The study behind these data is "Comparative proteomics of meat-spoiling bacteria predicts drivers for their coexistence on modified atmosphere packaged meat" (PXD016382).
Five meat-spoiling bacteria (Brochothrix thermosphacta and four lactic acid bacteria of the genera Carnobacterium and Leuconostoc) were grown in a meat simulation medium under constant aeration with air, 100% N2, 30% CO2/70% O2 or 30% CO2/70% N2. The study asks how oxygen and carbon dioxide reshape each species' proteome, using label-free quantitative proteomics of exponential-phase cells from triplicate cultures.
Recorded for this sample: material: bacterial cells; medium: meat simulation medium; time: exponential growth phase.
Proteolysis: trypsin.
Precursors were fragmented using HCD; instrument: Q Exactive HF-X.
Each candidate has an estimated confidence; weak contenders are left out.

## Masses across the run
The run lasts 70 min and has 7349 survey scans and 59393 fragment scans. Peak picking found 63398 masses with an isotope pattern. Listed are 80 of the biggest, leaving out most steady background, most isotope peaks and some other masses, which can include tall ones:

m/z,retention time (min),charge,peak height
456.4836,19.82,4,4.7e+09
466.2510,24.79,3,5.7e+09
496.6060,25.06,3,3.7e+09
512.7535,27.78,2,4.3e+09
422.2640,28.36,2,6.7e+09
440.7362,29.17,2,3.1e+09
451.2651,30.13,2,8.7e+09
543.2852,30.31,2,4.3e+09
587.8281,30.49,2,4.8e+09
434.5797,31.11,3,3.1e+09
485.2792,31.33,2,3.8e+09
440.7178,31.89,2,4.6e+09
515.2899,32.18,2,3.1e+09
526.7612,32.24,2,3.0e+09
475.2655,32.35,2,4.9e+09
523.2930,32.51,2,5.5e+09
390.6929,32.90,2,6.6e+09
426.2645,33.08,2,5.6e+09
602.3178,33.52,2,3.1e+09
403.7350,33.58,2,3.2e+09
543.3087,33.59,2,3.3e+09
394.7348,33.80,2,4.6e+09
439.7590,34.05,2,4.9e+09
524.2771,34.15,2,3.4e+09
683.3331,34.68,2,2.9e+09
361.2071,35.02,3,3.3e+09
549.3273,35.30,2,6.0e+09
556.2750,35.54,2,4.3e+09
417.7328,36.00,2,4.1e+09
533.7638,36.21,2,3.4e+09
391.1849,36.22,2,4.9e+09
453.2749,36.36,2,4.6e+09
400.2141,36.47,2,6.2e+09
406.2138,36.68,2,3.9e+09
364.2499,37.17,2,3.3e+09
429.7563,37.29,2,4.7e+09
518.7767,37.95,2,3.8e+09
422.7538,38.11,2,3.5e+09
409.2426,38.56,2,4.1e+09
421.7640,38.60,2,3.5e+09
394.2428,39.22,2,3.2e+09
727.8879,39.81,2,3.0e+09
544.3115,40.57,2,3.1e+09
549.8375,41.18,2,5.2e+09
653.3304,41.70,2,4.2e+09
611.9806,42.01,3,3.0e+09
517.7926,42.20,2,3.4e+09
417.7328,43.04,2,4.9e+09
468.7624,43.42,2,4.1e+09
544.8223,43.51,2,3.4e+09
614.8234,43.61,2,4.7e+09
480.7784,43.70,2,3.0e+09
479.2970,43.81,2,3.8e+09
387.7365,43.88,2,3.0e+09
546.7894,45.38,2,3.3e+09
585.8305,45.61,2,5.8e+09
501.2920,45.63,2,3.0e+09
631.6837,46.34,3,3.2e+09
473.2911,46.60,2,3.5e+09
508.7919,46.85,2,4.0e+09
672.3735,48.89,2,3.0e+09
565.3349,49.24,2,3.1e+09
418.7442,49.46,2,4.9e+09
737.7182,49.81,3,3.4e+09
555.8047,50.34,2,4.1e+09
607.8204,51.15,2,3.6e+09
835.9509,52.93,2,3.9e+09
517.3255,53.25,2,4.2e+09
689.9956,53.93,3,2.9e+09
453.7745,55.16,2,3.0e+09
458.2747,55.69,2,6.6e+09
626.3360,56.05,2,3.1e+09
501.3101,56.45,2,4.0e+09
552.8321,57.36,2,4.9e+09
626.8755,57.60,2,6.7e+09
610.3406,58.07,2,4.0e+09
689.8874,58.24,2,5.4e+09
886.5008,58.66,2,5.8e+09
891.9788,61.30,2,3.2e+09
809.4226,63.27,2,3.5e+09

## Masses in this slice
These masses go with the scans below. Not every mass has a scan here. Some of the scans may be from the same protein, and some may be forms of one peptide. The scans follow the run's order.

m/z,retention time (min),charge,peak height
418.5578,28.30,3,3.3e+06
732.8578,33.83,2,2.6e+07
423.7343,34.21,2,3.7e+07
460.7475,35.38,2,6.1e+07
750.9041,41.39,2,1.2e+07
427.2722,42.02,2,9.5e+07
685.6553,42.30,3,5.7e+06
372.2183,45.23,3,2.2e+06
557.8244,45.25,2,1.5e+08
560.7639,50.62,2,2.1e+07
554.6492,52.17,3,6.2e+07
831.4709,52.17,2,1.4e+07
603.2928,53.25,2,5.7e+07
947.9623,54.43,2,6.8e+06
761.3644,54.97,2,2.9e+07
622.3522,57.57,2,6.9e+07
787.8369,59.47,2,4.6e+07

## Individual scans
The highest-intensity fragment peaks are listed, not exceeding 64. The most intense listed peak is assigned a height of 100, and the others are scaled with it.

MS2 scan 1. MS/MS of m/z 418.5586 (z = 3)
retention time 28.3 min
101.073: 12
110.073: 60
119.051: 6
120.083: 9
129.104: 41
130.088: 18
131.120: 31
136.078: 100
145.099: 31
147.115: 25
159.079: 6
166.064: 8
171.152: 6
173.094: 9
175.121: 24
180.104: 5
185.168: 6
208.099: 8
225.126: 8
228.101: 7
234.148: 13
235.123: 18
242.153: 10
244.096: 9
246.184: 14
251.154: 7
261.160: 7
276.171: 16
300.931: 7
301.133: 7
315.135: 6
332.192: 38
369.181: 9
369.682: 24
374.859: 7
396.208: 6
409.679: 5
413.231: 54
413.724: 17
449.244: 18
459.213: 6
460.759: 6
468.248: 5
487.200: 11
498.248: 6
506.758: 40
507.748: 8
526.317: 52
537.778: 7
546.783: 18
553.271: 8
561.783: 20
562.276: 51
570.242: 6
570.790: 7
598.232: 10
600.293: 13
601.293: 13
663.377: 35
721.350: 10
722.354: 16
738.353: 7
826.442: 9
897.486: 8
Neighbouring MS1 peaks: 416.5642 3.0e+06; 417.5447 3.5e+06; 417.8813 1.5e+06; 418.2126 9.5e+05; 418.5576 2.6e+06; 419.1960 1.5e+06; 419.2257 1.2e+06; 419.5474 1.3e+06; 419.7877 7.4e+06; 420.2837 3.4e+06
Ranking: {"LQDAYHIHTR": 0.99}
Protein: Class I SAM-dependent RNA methyltransferase (C122C_0546, A0A9Q3SYB4)
Matched peaks: {"136.08": "Y immonium", "110.07": "H immonium", "413.23": "y3", "526.32": "y4", "562.28": "y9-NH3^2", "506.76": "y8^2", "332.19": "y5^2", "663.38": "y5", "175.12": "y1", "561.78": "y9-H2O^2", "449.24": "y7^2", "413.72": "y6^2", "276.17": "y2", "101.07": "Q immonium", "487.20": "DAYH internal", "242.15": "b2", "826.44": "y6", "244.10": "QD internal", "225.13": "b2-NH3", "897.49": "y7", "301.13": "YH internal", "570.79": "y9^2", "251.15": "HI internal", "498.25": "y8-NH3^2", "315.14": "QDA internal", "396.21": "y3-NH3"}

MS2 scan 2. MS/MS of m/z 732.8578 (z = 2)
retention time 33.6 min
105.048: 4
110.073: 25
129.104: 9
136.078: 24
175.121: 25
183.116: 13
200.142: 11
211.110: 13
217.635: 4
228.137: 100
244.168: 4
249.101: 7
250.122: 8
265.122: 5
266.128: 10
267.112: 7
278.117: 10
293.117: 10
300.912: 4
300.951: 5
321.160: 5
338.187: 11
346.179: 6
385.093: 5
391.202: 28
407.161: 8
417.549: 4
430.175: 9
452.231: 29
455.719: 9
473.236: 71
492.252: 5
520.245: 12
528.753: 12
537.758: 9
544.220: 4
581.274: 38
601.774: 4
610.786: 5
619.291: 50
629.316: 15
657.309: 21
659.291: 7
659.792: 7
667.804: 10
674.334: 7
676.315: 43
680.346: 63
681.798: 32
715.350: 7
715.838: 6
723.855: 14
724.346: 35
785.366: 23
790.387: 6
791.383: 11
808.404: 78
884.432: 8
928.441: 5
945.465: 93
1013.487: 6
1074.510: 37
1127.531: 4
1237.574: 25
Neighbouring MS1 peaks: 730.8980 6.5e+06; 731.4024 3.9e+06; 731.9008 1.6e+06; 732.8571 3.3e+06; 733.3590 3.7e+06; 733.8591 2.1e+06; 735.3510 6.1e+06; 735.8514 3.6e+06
Ranking: {"LNYEHQVENYR": 0.99}
Protein: Class I SAM-dependent RNA methyltransferase (C122C_0546, A0A9Q3SYB4)
Matched peaks: {"228.14": "b2", "945.47": "y7", "808.40": "y6", "473.24": "y7^2", "680.35": "y5", "619.29": "y9^2", "676.32": "y10^2", "581.27": "y4", "1074.51": "y8", "724.35": "prec-NH3^2", "452.23": "y3", "391.20": "b3", "110.07": "H immonium", "175.12": "y1", "1237.57": "y9", "136.08": "Y immonium", "785.37": "b6", "657.31": "b5", "629.32": "a5", "723.86": "prec-H2O^2", "211.11": "b2-NH3", "520.25": "b4", "528.75": "y8-H2O^2", "791.38": "y6-NH3", "338.19": "y2", "200.14": "a2", "667.80": "y10-NH3^2", "278.12": "NY internal", "293.12": "YE internal", "266.13": "HQ internal", "430.18": "YEH internal", "537.76": "y8^2", "884.43": "b7", "250.12": "NY-CO internal", "407.16": "NYE internal", "249.10": "EH-H2O internal", "267.11": "EH internal", "790.39": "y6-H2O", "1013.49": "b8", "321.16": "y2-NH3", "492.25": "a4", "928.44": "y7-NH3", "265.12": "YE-CO internal", "544.22": "NYEH internal", "1127.53": "b9"}

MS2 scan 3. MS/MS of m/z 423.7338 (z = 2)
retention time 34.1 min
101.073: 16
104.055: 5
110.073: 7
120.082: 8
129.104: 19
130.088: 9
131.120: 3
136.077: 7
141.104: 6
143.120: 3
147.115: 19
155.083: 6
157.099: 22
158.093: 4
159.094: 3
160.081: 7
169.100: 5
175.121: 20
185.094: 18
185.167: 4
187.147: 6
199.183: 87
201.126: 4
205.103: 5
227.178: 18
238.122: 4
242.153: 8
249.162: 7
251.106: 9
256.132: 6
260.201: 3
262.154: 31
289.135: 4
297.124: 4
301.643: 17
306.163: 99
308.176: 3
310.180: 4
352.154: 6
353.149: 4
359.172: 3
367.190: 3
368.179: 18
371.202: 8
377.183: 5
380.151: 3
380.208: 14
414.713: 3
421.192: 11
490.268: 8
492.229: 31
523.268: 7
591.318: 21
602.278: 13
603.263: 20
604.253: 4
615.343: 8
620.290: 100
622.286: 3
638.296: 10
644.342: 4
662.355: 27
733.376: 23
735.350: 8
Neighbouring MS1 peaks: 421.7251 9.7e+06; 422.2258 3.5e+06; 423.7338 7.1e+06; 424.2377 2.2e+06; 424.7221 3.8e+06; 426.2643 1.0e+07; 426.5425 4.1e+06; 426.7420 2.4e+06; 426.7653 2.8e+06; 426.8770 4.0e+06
Ranking: {"LLQADMR": 0.99}
Protein: FIG145533: Methyltransferase (C122C_0993, A0ABM9V4X2)
Matched peaks: {"620.29": "y5", "306.16": "y2", "199.18": "a2", "492.23": "y4", "733.38": "y6", "603.26": "y5-NH3", "175.12": "y1", "227.18": "b2", "301.64": "y5-H2O^2", "101.07": "Q immonium", "602.28": "y5-H2O", "421.19": "y3", "242.15": "LQ internal", "104.06": "M immonium", "158.09": "y1-NH3", "289.14": "y2-NH3", "367.19": "y6^2"}

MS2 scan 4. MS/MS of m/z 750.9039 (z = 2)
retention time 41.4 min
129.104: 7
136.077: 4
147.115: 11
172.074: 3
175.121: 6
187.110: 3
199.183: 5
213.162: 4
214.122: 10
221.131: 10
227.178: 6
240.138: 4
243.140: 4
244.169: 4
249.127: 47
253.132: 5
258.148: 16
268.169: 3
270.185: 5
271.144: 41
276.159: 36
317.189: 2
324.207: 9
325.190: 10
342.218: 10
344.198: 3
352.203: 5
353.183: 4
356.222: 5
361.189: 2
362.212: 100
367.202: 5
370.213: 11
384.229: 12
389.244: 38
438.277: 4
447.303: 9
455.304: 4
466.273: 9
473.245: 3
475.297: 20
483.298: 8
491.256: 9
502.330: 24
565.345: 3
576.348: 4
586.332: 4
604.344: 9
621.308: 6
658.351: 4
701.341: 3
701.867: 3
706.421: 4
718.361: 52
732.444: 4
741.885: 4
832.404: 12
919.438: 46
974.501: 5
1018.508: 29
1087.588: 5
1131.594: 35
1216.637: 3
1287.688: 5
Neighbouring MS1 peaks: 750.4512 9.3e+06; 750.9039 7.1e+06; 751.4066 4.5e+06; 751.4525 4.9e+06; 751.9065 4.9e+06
Ranking: {"VNGVLVSNPPYGER": 0.99}
Protein: Class I SAM-dependent RNA methyltransferase (C122C_0546, A0A9Q3SYB4)
Matched peaks: {"718.36": "y6", "919.44": "y8", "271.14": "b3", "1131.59": "y10", "1018.51": "y9", "832.40": "y7", "384.23": "NGVL internal", "370.21": "b4", "214.12": "b2", "342.22": "a4", "466.27": "b5-NH3", "483.30": "b5", "175.12": "y1", "621.31": "y5", "1287.69": "y12", "270.19": "GVL internal", "352.20": "b4-H2O", "253.13": "b3-H2O", "353.18": "b4-NH3", "455.30": "a5", "136.08": "Y immonium", "701.34": "y6-NH3", "565.35": "b6-NH3", "361.19": "y3"}

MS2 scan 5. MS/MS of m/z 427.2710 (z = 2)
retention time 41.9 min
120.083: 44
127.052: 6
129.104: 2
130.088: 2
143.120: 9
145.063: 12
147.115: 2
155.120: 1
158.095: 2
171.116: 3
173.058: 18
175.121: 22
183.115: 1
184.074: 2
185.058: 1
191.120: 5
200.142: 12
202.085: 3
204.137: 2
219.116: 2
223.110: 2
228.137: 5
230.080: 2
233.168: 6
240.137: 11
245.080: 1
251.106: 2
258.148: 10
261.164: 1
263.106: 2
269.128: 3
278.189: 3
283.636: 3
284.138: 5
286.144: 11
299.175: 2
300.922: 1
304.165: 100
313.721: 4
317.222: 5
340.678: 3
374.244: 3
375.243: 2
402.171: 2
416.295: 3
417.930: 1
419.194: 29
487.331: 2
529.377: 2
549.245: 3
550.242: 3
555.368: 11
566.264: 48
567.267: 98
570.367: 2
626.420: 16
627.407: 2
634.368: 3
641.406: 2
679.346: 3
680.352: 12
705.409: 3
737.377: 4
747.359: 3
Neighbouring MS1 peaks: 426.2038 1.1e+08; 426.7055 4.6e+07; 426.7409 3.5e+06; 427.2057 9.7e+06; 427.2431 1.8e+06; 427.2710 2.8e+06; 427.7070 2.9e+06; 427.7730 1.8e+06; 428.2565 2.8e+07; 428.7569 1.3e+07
Ranking: {"NIAPGLIR": 0.75}
Protein: Class I SAM-dependent RNA methyltransferase (C122C_0546, A0A9Q3SYB4), if the peptide is right
Matched peaks: {"175.12": "y1", "200.14": "a2", "555.37": "y5", "228.14": "b2", "278.19": "y5^2", "158.10": "y1-NH3", "299.18": "b3"}
Apparently also in the isolation window: DGLFDER/2 at m/z 426.20, with b2 173.06, b3 286.14, y2 304.17, y3 419.19, y4 566.26, y5 679.35

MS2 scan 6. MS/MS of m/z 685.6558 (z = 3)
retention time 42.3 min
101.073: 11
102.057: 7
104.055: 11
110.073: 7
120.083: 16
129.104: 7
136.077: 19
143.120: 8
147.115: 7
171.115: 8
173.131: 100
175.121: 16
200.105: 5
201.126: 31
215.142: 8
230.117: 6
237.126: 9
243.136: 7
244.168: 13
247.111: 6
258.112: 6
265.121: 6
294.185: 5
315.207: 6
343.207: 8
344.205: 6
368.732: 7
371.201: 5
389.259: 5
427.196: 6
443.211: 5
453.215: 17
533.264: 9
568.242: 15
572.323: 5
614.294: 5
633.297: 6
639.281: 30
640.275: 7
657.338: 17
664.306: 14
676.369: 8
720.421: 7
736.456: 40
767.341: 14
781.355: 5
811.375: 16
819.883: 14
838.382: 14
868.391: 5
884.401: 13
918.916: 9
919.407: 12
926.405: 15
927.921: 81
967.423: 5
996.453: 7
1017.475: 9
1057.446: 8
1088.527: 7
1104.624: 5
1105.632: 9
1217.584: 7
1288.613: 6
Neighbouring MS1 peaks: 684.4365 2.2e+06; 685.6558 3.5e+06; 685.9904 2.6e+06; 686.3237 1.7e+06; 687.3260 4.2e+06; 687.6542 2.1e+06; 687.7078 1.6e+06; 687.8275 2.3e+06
Ranking: {"SLSETVRDEAEAQADYDR": 0.99}
Protein: Class I SAM-dependent RNA methyltransferase (C122C_0546, A0A9Q3SYB4)
Matched peaks: {"173.13": "a2", "927.92": "y16^2", "201.13": "b2", "639.28": "y5", "136.08": "Y immonium", "453.22": "y3", "175.12": "y1", "811.38": "y14-NH3^2", "568.24": "y4", "819.88": "y14^2", "838.38": "y7", "767.34": "y6", "884.40": "y15^2", "919.41": "y16-NH3^2", "101.07": "Q immonium", "918.92": "y16-H2O^2", "102.06": "E immonium", "1088.53": "b10", "1217.58": "b11", "1288.61": "b12", "200.11": "AQ internal", "967.42": "y8"}
Apparently also in the isolation window: IGETHDGASQMDFMEQEK/3 at m/z 684.97, with y1 147.12, b2 171.12, y4 533.26, y5 664.31, b8 781.36, b9 868.39, y7 926.41, b10 996.45, y8 1057.45

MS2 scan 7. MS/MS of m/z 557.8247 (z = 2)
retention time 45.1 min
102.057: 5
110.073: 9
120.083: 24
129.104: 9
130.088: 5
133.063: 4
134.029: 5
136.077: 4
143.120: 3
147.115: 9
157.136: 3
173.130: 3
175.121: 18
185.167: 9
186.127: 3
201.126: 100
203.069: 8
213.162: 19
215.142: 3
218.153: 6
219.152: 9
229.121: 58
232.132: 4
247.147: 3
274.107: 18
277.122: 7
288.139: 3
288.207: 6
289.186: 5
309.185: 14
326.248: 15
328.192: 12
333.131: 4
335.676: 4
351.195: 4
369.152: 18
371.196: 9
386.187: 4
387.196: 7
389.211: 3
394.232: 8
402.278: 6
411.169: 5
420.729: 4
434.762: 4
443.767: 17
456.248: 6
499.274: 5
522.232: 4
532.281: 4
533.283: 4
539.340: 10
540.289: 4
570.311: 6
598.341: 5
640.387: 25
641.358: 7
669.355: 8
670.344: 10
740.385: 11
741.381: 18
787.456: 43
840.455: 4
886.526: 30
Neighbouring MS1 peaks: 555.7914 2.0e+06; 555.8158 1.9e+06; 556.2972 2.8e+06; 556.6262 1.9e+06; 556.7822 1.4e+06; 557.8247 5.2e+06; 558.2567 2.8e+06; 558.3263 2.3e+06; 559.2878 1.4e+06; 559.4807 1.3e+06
Ranking: {"DIVFTHLAAK": 0.99}
Protein: Class I SAM-dependent RNA methyltransferase (C122C_0546, A0A9Q3SYB4)
Matched peaks: {"201.13": "a2", "229.12": "b2", "787.46": "y7", "886.53": "y8", "640.39": "y6", "120.08": "F immonium", "213.16": "IV internal", "443.77": "y8^2", "328.19": "b3", "539.34": "y5", "147.12": "y1", "129.10": "y1-H2O", "110.07": "H immonium", "185.17": "IV-CO internal", "219.15": "VF-CO internal", "394.23": "y7^2", "402.28": "y4", "218.15": "y2", "130.09": "y1-NH3", "499.27": "FTHL internal", "434.76": "y8-H2O^2", "386.19": "FTH internal", "247.15": "VF internal"}

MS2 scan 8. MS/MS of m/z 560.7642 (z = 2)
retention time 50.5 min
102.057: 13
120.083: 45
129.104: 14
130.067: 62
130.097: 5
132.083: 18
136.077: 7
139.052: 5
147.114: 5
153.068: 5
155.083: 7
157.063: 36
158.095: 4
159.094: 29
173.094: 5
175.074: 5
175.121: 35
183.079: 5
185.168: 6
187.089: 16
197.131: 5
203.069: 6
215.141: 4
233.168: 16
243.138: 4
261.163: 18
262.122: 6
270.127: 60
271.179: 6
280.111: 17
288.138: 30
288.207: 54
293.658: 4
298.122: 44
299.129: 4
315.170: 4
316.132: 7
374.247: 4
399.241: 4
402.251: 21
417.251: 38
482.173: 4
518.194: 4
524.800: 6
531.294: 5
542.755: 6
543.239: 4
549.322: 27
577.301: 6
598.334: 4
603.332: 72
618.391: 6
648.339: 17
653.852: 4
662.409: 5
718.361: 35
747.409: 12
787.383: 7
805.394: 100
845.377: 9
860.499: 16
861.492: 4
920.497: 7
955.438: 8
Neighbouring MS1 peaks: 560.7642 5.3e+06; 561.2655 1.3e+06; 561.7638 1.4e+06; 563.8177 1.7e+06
Ranking: {"EWSDWELR": 0.99}
Protein: FIG145533: Methyltransferase (C122C_0993, A0ABM9V4X2)
Matched peaks: {"805.39": "y6", "603.33": "y4", "288.21": "y2", "298.12": "b2-H2O", "417.25": "y3", "175.12": "y1", "718.36": "y5", "288.14": "a2", "159.09": "W immonium", "102.06": "a1", "316.13": "b2", "787.38": "y6-H2O", "271.18": "y2-NH3", "203.07": "SD internal", "175.07": "SD-CO internal", "215.14": "EL-CO internal", "399.24": "y3-H2O", "158.10": "y1-NH3", "293.66": "y4-NH3^2", "518.19": "b4", "243.14": "EL internal"}
Apparently also in the isolation window: IFLVASVSER/2 at m/z 560.83, with b2 261.16, b3 374.25, y5 577.30, y6 648.34, y7 747.41, y8 860.50

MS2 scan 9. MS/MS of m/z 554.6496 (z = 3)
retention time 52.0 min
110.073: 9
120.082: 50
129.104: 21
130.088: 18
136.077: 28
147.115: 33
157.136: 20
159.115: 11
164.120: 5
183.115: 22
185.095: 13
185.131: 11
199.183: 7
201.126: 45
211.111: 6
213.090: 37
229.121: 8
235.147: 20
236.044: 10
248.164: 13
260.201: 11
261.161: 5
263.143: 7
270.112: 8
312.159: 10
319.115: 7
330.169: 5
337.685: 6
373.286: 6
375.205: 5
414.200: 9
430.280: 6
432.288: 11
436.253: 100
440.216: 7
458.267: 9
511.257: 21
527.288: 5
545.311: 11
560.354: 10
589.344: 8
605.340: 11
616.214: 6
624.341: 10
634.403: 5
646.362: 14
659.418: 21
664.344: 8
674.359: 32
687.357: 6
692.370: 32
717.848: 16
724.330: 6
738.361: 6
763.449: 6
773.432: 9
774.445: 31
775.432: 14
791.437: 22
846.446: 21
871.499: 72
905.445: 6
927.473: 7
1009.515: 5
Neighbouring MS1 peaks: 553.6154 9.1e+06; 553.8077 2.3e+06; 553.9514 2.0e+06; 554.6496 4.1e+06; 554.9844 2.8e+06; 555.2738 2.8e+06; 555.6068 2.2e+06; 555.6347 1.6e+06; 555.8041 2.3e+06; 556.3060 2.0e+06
Ranking: {"KSELFSVPDVQAITK": 0.99}
Protein: Class I SAM-dependent RNA methyltransferase (C122C_0546, A0A9Q3SYB4)
Matched peaks: {"436.25": "y8^2", "871.50": "y8", "120.08": "F immonium", "213.09": "PD internal", "147.12": "y1", "674.36": "b6-H2O", "692.37": "b6", "774.45": "y7", "791.44": "b7", "511.26": "PDVQA internal", "659.42": "y6", "129.10": "y1-H2O", "157.14": "AI-CO internal", "130.09": "y1-NH3", "185.10": "PD-CO internal", "248.16": "y2", "605.34": "b5", "185.13": "AI internal", "432.29": "y4", "624.34": "PDVQAI internal", "312.16": "VPD internal", "773.43": "b7-H2O", "458.27": "b4", "763.45": "a7", "337.69": "b6-H2O^2", "330.17": "SEL internal", "261.16": "LF internal"}

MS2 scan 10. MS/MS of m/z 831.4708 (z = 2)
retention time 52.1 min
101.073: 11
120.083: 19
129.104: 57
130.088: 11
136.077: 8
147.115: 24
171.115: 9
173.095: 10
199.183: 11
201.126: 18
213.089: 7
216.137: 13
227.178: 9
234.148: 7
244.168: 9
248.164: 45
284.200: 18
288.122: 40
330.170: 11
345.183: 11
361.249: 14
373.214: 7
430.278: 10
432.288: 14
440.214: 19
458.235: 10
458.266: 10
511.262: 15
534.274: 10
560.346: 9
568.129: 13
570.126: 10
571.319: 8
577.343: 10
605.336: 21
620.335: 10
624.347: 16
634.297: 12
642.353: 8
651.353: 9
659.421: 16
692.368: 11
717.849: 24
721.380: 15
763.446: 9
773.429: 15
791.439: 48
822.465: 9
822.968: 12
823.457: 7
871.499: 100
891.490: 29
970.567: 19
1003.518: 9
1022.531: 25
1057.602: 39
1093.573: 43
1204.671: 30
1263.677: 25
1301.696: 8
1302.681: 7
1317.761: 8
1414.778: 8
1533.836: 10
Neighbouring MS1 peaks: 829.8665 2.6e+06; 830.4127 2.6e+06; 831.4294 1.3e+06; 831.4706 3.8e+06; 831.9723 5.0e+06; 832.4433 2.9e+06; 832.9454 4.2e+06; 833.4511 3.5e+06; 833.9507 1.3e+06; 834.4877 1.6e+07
Same neutral mass as scan 9, in a different charge state and at about the same time. The peaks in common include scan 9's b5, b6, b7, y1, y2, y4, y6 and y8.
Ranking: {"KSELFSVPDVQAITK": 0.99}
Protein: Class I SAM-dependent RNA methyltransferase (C122C_0546, A0A9Q3SYB4)
Matched peaks: {"871.50": "y8", "129.10": "y1-H2O", "791.44": "b7", "248.16": "y2", "1057.60": "y10", "1204.67": "y11", "147.12": "y1", "605.34": "b5", "120.08": "F immonium", "970.57": "y9", "659.42": "y6", "624.35": "PDVQAI internal", "773.43": "b7-H2O", "361.25": "y3", "432.29": "y4", "216.14": "b2", "822.97": "prec-H2O^2+i", "330.17": "SEL internal", "130.09": "y1-NH3", "101.07": "Q immonium", "345.18": "b3", "692.37": "b6", "458.27": "b4", "577.34": "a5", "1533.84": "y14", "822.47": "prec-H2O^2", "1003.52": "b9", "651.35": "b12^2", "560.35": "y5", "763.45": "a7", "1301.70": "b12", "1317.76": "y12", "1414.78": "b13", "213.09": "PD internal"}

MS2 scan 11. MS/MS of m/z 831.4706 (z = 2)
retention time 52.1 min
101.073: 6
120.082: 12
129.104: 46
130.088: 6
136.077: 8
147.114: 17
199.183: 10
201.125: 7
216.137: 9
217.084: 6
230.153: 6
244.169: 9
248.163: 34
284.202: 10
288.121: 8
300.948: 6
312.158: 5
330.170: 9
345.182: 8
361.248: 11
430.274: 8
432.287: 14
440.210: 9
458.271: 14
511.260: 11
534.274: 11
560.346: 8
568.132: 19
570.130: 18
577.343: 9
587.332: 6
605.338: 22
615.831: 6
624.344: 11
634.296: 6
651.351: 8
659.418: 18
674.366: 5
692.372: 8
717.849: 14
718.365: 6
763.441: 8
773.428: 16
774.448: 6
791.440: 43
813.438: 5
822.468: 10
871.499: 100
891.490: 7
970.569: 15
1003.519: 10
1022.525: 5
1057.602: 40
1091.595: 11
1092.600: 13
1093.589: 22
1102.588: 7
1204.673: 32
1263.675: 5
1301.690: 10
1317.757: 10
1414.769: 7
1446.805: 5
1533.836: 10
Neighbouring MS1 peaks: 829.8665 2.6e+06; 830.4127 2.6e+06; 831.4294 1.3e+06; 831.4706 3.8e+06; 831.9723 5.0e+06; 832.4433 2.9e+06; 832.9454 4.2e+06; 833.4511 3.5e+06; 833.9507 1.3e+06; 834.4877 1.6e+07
The same neutral mass as scan 9, at another charge and at about the same time. The peaks in common include scan 9's b6, b7, y1, y2, y4, y6, y7 and y8.
Ranking: {"KSELFSVPDVQAITK": 0.99}
Protein: Class I SAM-dependent RNA methyltransferase (C122C_0546, A0A9Q3SYB4)
Matched peaks: {"871.50": "y8", "129.10": "y1-H2O", "791.44": "b7", "1057.60": "y10", "248.16": "y2", "1204.67": "y11", "605.34": "b5", "659.42": "y6", "147.11": "y1", "773.43": "b7-H2O", "970.57": "y9", "432.29": "y4", "458.27": "b4", "120.08": "F immonium", "511.26": "PDVQA internal", "624.34": "PDVQAI internal", "361.25": "y3", "822.47": "prec-H2O^2", "1317.76": "y12", "1301.69": "b12", "1003.52": "b9", "1533.84": "y14", "577.34": "a5", "330.17": "SEL internal", "216.14": "b2", "763.44": "a7", "692.37": "b6", "560.35": "y5", "345.18": "b3", "651.35": "b12^2", "430.27": "a4", "1102.59": "b10", "1414.77": "b13", "230.15": "y2-H2O", "217.08": "SE internal", "774.45": "y7", "130.09": "y1-NH3", "615.83": "b11^2", "587.33": "b5-H2O", "101.07": "Q immonium", "674.37": "b6-H2O", "312.16": "VPD internal", "1446.81": "y13"}

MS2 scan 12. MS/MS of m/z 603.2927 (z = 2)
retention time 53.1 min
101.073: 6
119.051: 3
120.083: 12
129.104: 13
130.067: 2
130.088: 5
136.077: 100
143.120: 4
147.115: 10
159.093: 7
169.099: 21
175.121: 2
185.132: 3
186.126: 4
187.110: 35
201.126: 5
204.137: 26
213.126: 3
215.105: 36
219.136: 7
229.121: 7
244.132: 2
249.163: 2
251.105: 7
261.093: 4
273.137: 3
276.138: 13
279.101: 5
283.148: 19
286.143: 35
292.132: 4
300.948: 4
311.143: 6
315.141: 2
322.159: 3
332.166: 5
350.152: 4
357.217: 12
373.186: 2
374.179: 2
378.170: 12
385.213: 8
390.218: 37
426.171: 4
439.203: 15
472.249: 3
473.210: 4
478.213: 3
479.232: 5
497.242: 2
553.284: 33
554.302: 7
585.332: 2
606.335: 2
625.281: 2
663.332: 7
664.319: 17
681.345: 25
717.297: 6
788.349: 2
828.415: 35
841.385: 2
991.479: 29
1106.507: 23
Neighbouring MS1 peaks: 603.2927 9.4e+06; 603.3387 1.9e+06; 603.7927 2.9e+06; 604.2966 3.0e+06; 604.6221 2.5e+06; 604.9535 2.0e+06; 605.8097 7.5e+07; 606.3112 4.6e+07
Ranking: {"VDYFQYWGK": 0.99}
Protein: Class I SAM-dependent RNA methyltransferase (C122C_0546, A0A9Q3SYB4)
Matched peaks: {"136.08": "Y immonium", "390.22": "y3", "215.11": "b2", "187.11": "a2", "828.42": "y6", "553.28": "y4", "991.48": "y7", "204.14": "y2", "681.35": "y5", "1106.51": "y8", "283.15": "YF-CO internal", "664.32": "y5-NH3", "439.20": "YFQ internal", "129.10": "y1-H2O", "276.14": "FQ internal", "120.08": "F immonium", "378.17": "b3", "147.12": "y1", "159.09": "W immonium", "251.11": "DY-CO internal", "311.14": "YF internal", "101.07": "Q immonium", "279.10": "DY internal", "130.09": "y1-NH3", "350.15": "YW internal", "186.13": "y2-H2O", "292.13": "QY internal", "426.17": "DYF internal", "478.21": "QYW internal", "322.16": "YW-CO internal", "625.28": "FQYW internal"}

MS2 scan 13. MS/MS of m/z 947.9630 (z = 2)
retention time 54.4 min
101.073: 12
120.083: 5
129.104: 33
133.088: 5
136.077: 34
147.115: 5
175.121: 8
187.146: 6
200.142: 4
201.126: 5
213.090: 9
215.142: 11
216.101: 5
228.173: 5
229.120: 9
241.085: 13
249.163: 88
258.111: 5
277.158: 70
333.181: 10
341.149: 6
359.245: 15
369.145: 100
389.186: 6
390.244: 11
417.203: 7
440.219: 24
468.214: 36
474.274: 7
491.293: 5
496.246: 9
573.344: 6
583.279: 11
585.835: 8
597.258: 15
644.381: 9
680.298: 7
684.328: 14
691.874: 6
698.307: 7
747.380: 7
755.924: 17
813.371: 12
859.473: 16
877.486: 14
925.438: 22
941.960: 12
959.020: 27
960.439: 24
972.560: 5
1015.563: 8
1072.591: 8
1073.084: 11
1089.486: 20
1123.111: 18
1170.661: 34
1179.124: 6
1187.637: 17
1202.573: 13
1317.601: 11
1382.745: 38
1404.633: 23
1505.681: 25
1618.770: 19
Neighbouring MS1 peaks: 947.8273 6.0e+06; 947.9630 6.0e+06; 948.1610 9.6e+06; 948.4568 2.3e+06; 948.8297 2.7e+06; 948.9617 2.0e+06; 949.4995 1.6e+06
Ranking: {"YILTSDLEFETSYGEK": 0.99}
Protein: Class I SAM-dependent RNA methyltransferase (C122C_0546, A0A9Q3SYB4)
Matched peaks: {"249.16": "a2", "277.16": "b2", "136.08": "Y immonium", "129.10": "y1-H2O", "1505.68": "y13", "960.44": "y8", "1404.63": "y12", "1089.49": "y9", "1618.77": "y14", "684.33": "y6", "1202.57": "y10", "813.37": "y7", "1317.60": "y11", "583.28": "y5", "390.24": "b3", "333.18": "y3", "496.25": "y4", "417.20": "LTSD internal", "491.29": "b4", "147.12": "y1", "120.08": "F immonium"}

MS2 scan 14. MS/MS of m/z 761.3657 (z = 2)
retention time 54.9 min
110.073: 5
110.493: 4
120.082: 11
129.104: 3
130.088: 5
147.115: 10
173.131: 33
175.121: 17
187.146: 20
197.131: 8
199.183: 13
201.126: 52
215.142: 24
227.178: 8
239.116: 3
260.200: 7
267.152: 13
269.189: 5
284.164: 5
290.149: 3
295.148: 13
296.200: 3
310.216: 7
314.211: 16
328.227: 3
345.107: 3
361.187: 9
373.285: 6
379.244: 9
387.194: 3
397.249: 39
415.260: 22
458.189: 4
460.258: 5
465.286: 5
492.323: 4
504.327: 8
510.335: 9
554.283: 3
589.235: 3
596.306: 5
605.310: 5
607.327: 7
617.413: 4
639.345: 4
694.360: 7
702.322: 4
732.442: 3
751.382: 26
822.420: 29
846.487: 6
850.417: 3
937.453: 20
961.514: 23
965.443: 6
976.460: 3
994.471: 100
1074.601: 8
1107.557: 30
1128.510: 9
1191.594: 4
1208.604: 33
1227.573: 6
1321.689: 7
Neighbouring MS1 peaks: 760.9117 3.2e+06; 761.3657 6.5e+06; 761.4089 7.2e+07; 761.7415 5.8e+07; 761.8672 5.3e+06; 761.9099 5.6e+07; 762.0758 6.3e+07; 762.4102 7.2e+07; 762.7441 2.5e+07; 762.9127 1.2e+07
Ranking: {"FFVYDENIDGFR": 0.90}
Protein: FIG145533: Methyltransferase (C122C_0993, A0ABM9V4X2)
Matched peaks: {"175.12": "y1", "267.15": "a2", "295.15": "b2", "120.08": "F immonium", "1128.51": "y9", "361.19": "y6^2", "607.33": "y5", "965.44": "y8", "1227.57": "y10", "850.42": "y7"}
Apparently also in the isolation window: IITHPNFNGNTLDNDIMLIK/3 at m/z 761.74, with y1 147.12, b2 227.18, y2 260.20, b3 328.23, y3 373.29, b4 465.29, y4 504.33, y5 617.41, y6 732.44, y7 846.49, y8 961.51, y9 1074.60

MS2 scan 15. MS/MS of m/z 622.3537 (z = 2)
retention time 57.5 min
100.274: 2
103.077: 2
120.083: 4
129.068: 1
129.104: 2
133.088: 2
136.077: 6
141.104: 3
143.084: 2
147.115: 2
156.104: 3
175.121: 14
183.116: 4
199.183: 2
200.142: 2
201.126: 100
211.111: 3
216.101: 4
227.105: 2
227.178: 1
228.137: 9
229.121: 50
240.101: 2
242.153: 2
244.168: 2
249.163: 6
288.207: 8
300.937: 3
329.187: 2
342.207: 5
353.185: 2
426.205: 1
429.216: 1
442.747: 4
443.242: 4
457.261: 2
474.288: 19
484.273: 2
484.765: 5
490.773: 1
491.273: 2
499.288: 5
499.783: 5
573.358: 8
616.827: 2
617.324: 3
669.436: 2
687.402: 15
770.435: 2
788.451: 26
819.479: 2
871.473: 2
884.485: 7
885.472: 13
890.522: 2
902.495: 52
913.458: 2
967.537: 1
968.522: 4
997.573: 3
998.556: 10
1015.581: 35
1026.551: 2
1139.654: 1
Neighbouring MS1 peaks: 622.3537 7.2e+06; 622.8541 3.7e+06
Ranking: {"DILNTNVWLR": 0.99}
Protein: Class I SAM-dependent RNA methyltransferase (C122C_0546, A0A9Q3SYB4)
Matched peaks: {"201.13": "a2", "902.50": "y7", "229.12": "b2", "1015.58": "y8", "788.45": "y6", "474.29": "y3", "687.40": "y5", "175.12": "y1", "885.47": "y7-NH3", "998.56": "y8-NH3", "228.14": "LN internal", "288.21": "y2", "573.36": "y4", "884.49": "y7-H2O", "499.78": "y8-NH3^2", "342.21": "b3", "499.29": "y8-H2O^2", "442.75": "y7-H2O^2", "443.24": "y7-NH3^2", "216.10": "NT internal", "211.11": "b2-H2O", "997.57": "y8-H2O", "770.44": "y6-H2O", "457.26": "y3-NH3", "199.18": "IL-CO internal", "329.19": "LNT internal", "200.14": "LN-CO internal", "429.22": "NTNV internal", "227.18": "IL internal"}

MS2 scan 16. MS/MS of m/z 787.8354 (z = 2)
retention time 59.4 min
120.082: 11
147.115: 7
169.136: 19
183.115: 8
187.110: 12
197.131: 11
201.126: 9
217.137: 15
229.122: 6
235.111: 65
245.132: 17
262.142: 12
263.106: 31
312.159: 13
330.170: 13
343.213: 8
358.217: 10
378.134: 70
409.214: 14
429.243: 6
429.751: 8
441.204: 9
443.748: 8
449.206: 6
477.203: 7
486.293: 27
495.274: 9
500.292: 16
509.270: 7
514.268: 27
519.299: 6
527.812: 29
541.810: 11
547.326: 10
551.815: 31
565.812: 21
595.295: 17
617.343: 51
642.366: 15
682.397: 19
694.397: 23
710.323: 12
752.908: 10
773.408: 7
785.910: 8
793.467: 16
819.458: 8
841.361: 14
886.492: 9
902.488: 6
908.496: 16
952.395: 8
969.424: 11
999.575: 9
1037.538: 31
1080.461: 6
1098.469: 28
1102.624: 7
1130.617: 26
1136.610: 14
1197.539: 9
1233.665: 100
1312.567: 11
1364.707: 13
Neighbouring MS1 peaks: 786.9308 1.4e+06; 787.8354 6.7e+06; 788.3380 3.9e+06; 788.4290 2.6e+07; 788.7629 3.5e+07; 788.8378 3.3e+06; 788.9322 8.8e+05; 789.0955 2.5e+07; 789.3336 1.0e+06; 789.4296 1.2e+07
Ranking: {"DFDVEQMDWFDK": 0.99}
Protein: Class I SAM-dependent RNA methyltransferase (C122C_0546, A0A9Q3SYB4)
Matched peaks: {"378.13": "b3", "235.11": "a2", "263.11": "b2", "1098.47": "y8", "595.30": "y4", "409.21": "y3", "841.36": "y6", "262.14": "y2", "710.32": "y5", "969.42": "y7", "120.08": "F immonium", "1312.57": "y10", "1197.54": "y9", "952.40": "y7-NH3", "477.20": "b4", "147.12": "y1", "1080.46": "y8-H2O", "449.21": "a4"}

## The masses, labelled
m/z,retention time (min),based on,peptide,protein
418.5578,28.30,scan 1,LQDAYHIHTR,Class I SAM-dependent RNA methyltransferase (A0A9Q3SYB4)
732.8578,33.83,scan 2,LNYEHQVENYR,Class I SAM-dependent RNA methyltransferase (A0A9Q3SYB4)
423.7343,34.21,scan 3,LLQADMR,FIG145533: Methyltransferase (A0ABM9V4X2)
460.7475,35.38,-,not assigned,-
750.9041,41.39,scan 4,VNGVLVSNPPYGER,Class I SAM-dependent RNA methyltransferase (A0A9Q3SYB4)
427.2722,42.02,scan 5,NIAPGLIR (uncertain),"Class I SAM-dependent RNA methyltransferase (A0A9Q3SYB4), if the peptide is right"
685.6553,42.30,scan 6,SLSETVRDEAEAQADYDR,Class I SAM-dependent RNA methyltransferase (A0A9Q3SYB4)
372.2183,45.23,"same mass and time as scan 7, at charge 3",DIVFTHLAAK,Class I SAM-dependent RNA methyltransferase (A0A9Q3SYB4)
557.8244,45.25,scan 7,DIVFTHLAAK,Class I SAM-dependent RNA methyltransferase (A0A9Q3SYB4)
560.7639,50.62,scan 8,EWSDWELR,FIG145533: Methyltransferase (A0ABM9V4X2)
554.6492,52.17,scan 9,KSELFSVPDVQAITK,Class I SAM-dependent RNA methyltransferase (A0A9Q3SYB4)
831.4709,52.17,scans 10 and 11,KSELFSVPDVQAITK,Class I SAM-dependent RNA methyltransferase (A0A9Q3SYB4)
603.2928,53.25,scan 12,VDYFQYWGK,Class I SAM-dependent RNA methyltransferase (A0A9Q3SYB4)
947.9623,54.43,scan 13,YILTSDLEFETSYGEK,Class I SAM-dependent RNA methyltransferase (A0A9Q3SYB4)
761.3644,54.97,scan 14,FFVYDENIDGFR,FIG145533: Methyltransferase (A0ABM9V4X2)
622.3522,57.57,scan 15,DILNTNVWLR,Class I SAM-dependent RNA methyltransferase (A0A9Q3SYB4)
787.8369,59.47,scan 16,DFDVEQMDWFDK,Class I SAM-dependent RNA methyltransferase (A0A9Q3SYB4)

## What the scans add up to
- Scans 1, 2, 4, 6, 7, 9, 10, 11, 12, 13, 15 and 16: 10 peptides of Class I SAM-dependent RNA methyltransferase (C122C_0546, A0A9Q3SYB4). These scans cover residues 26-36, 45-54, 101-115, 122-131, 223-252, 281-290, 297-310, 337-352 and 366-374 of its 377 residues. Scan 5 may belong here too.
- Scans 3, 8 and 14: 3 peptides of FIG145533: Methyltransferase (C122C_0993, A0ABM9V4X2). These scans cover residues 108-122 and 207-218 of its 271 residues.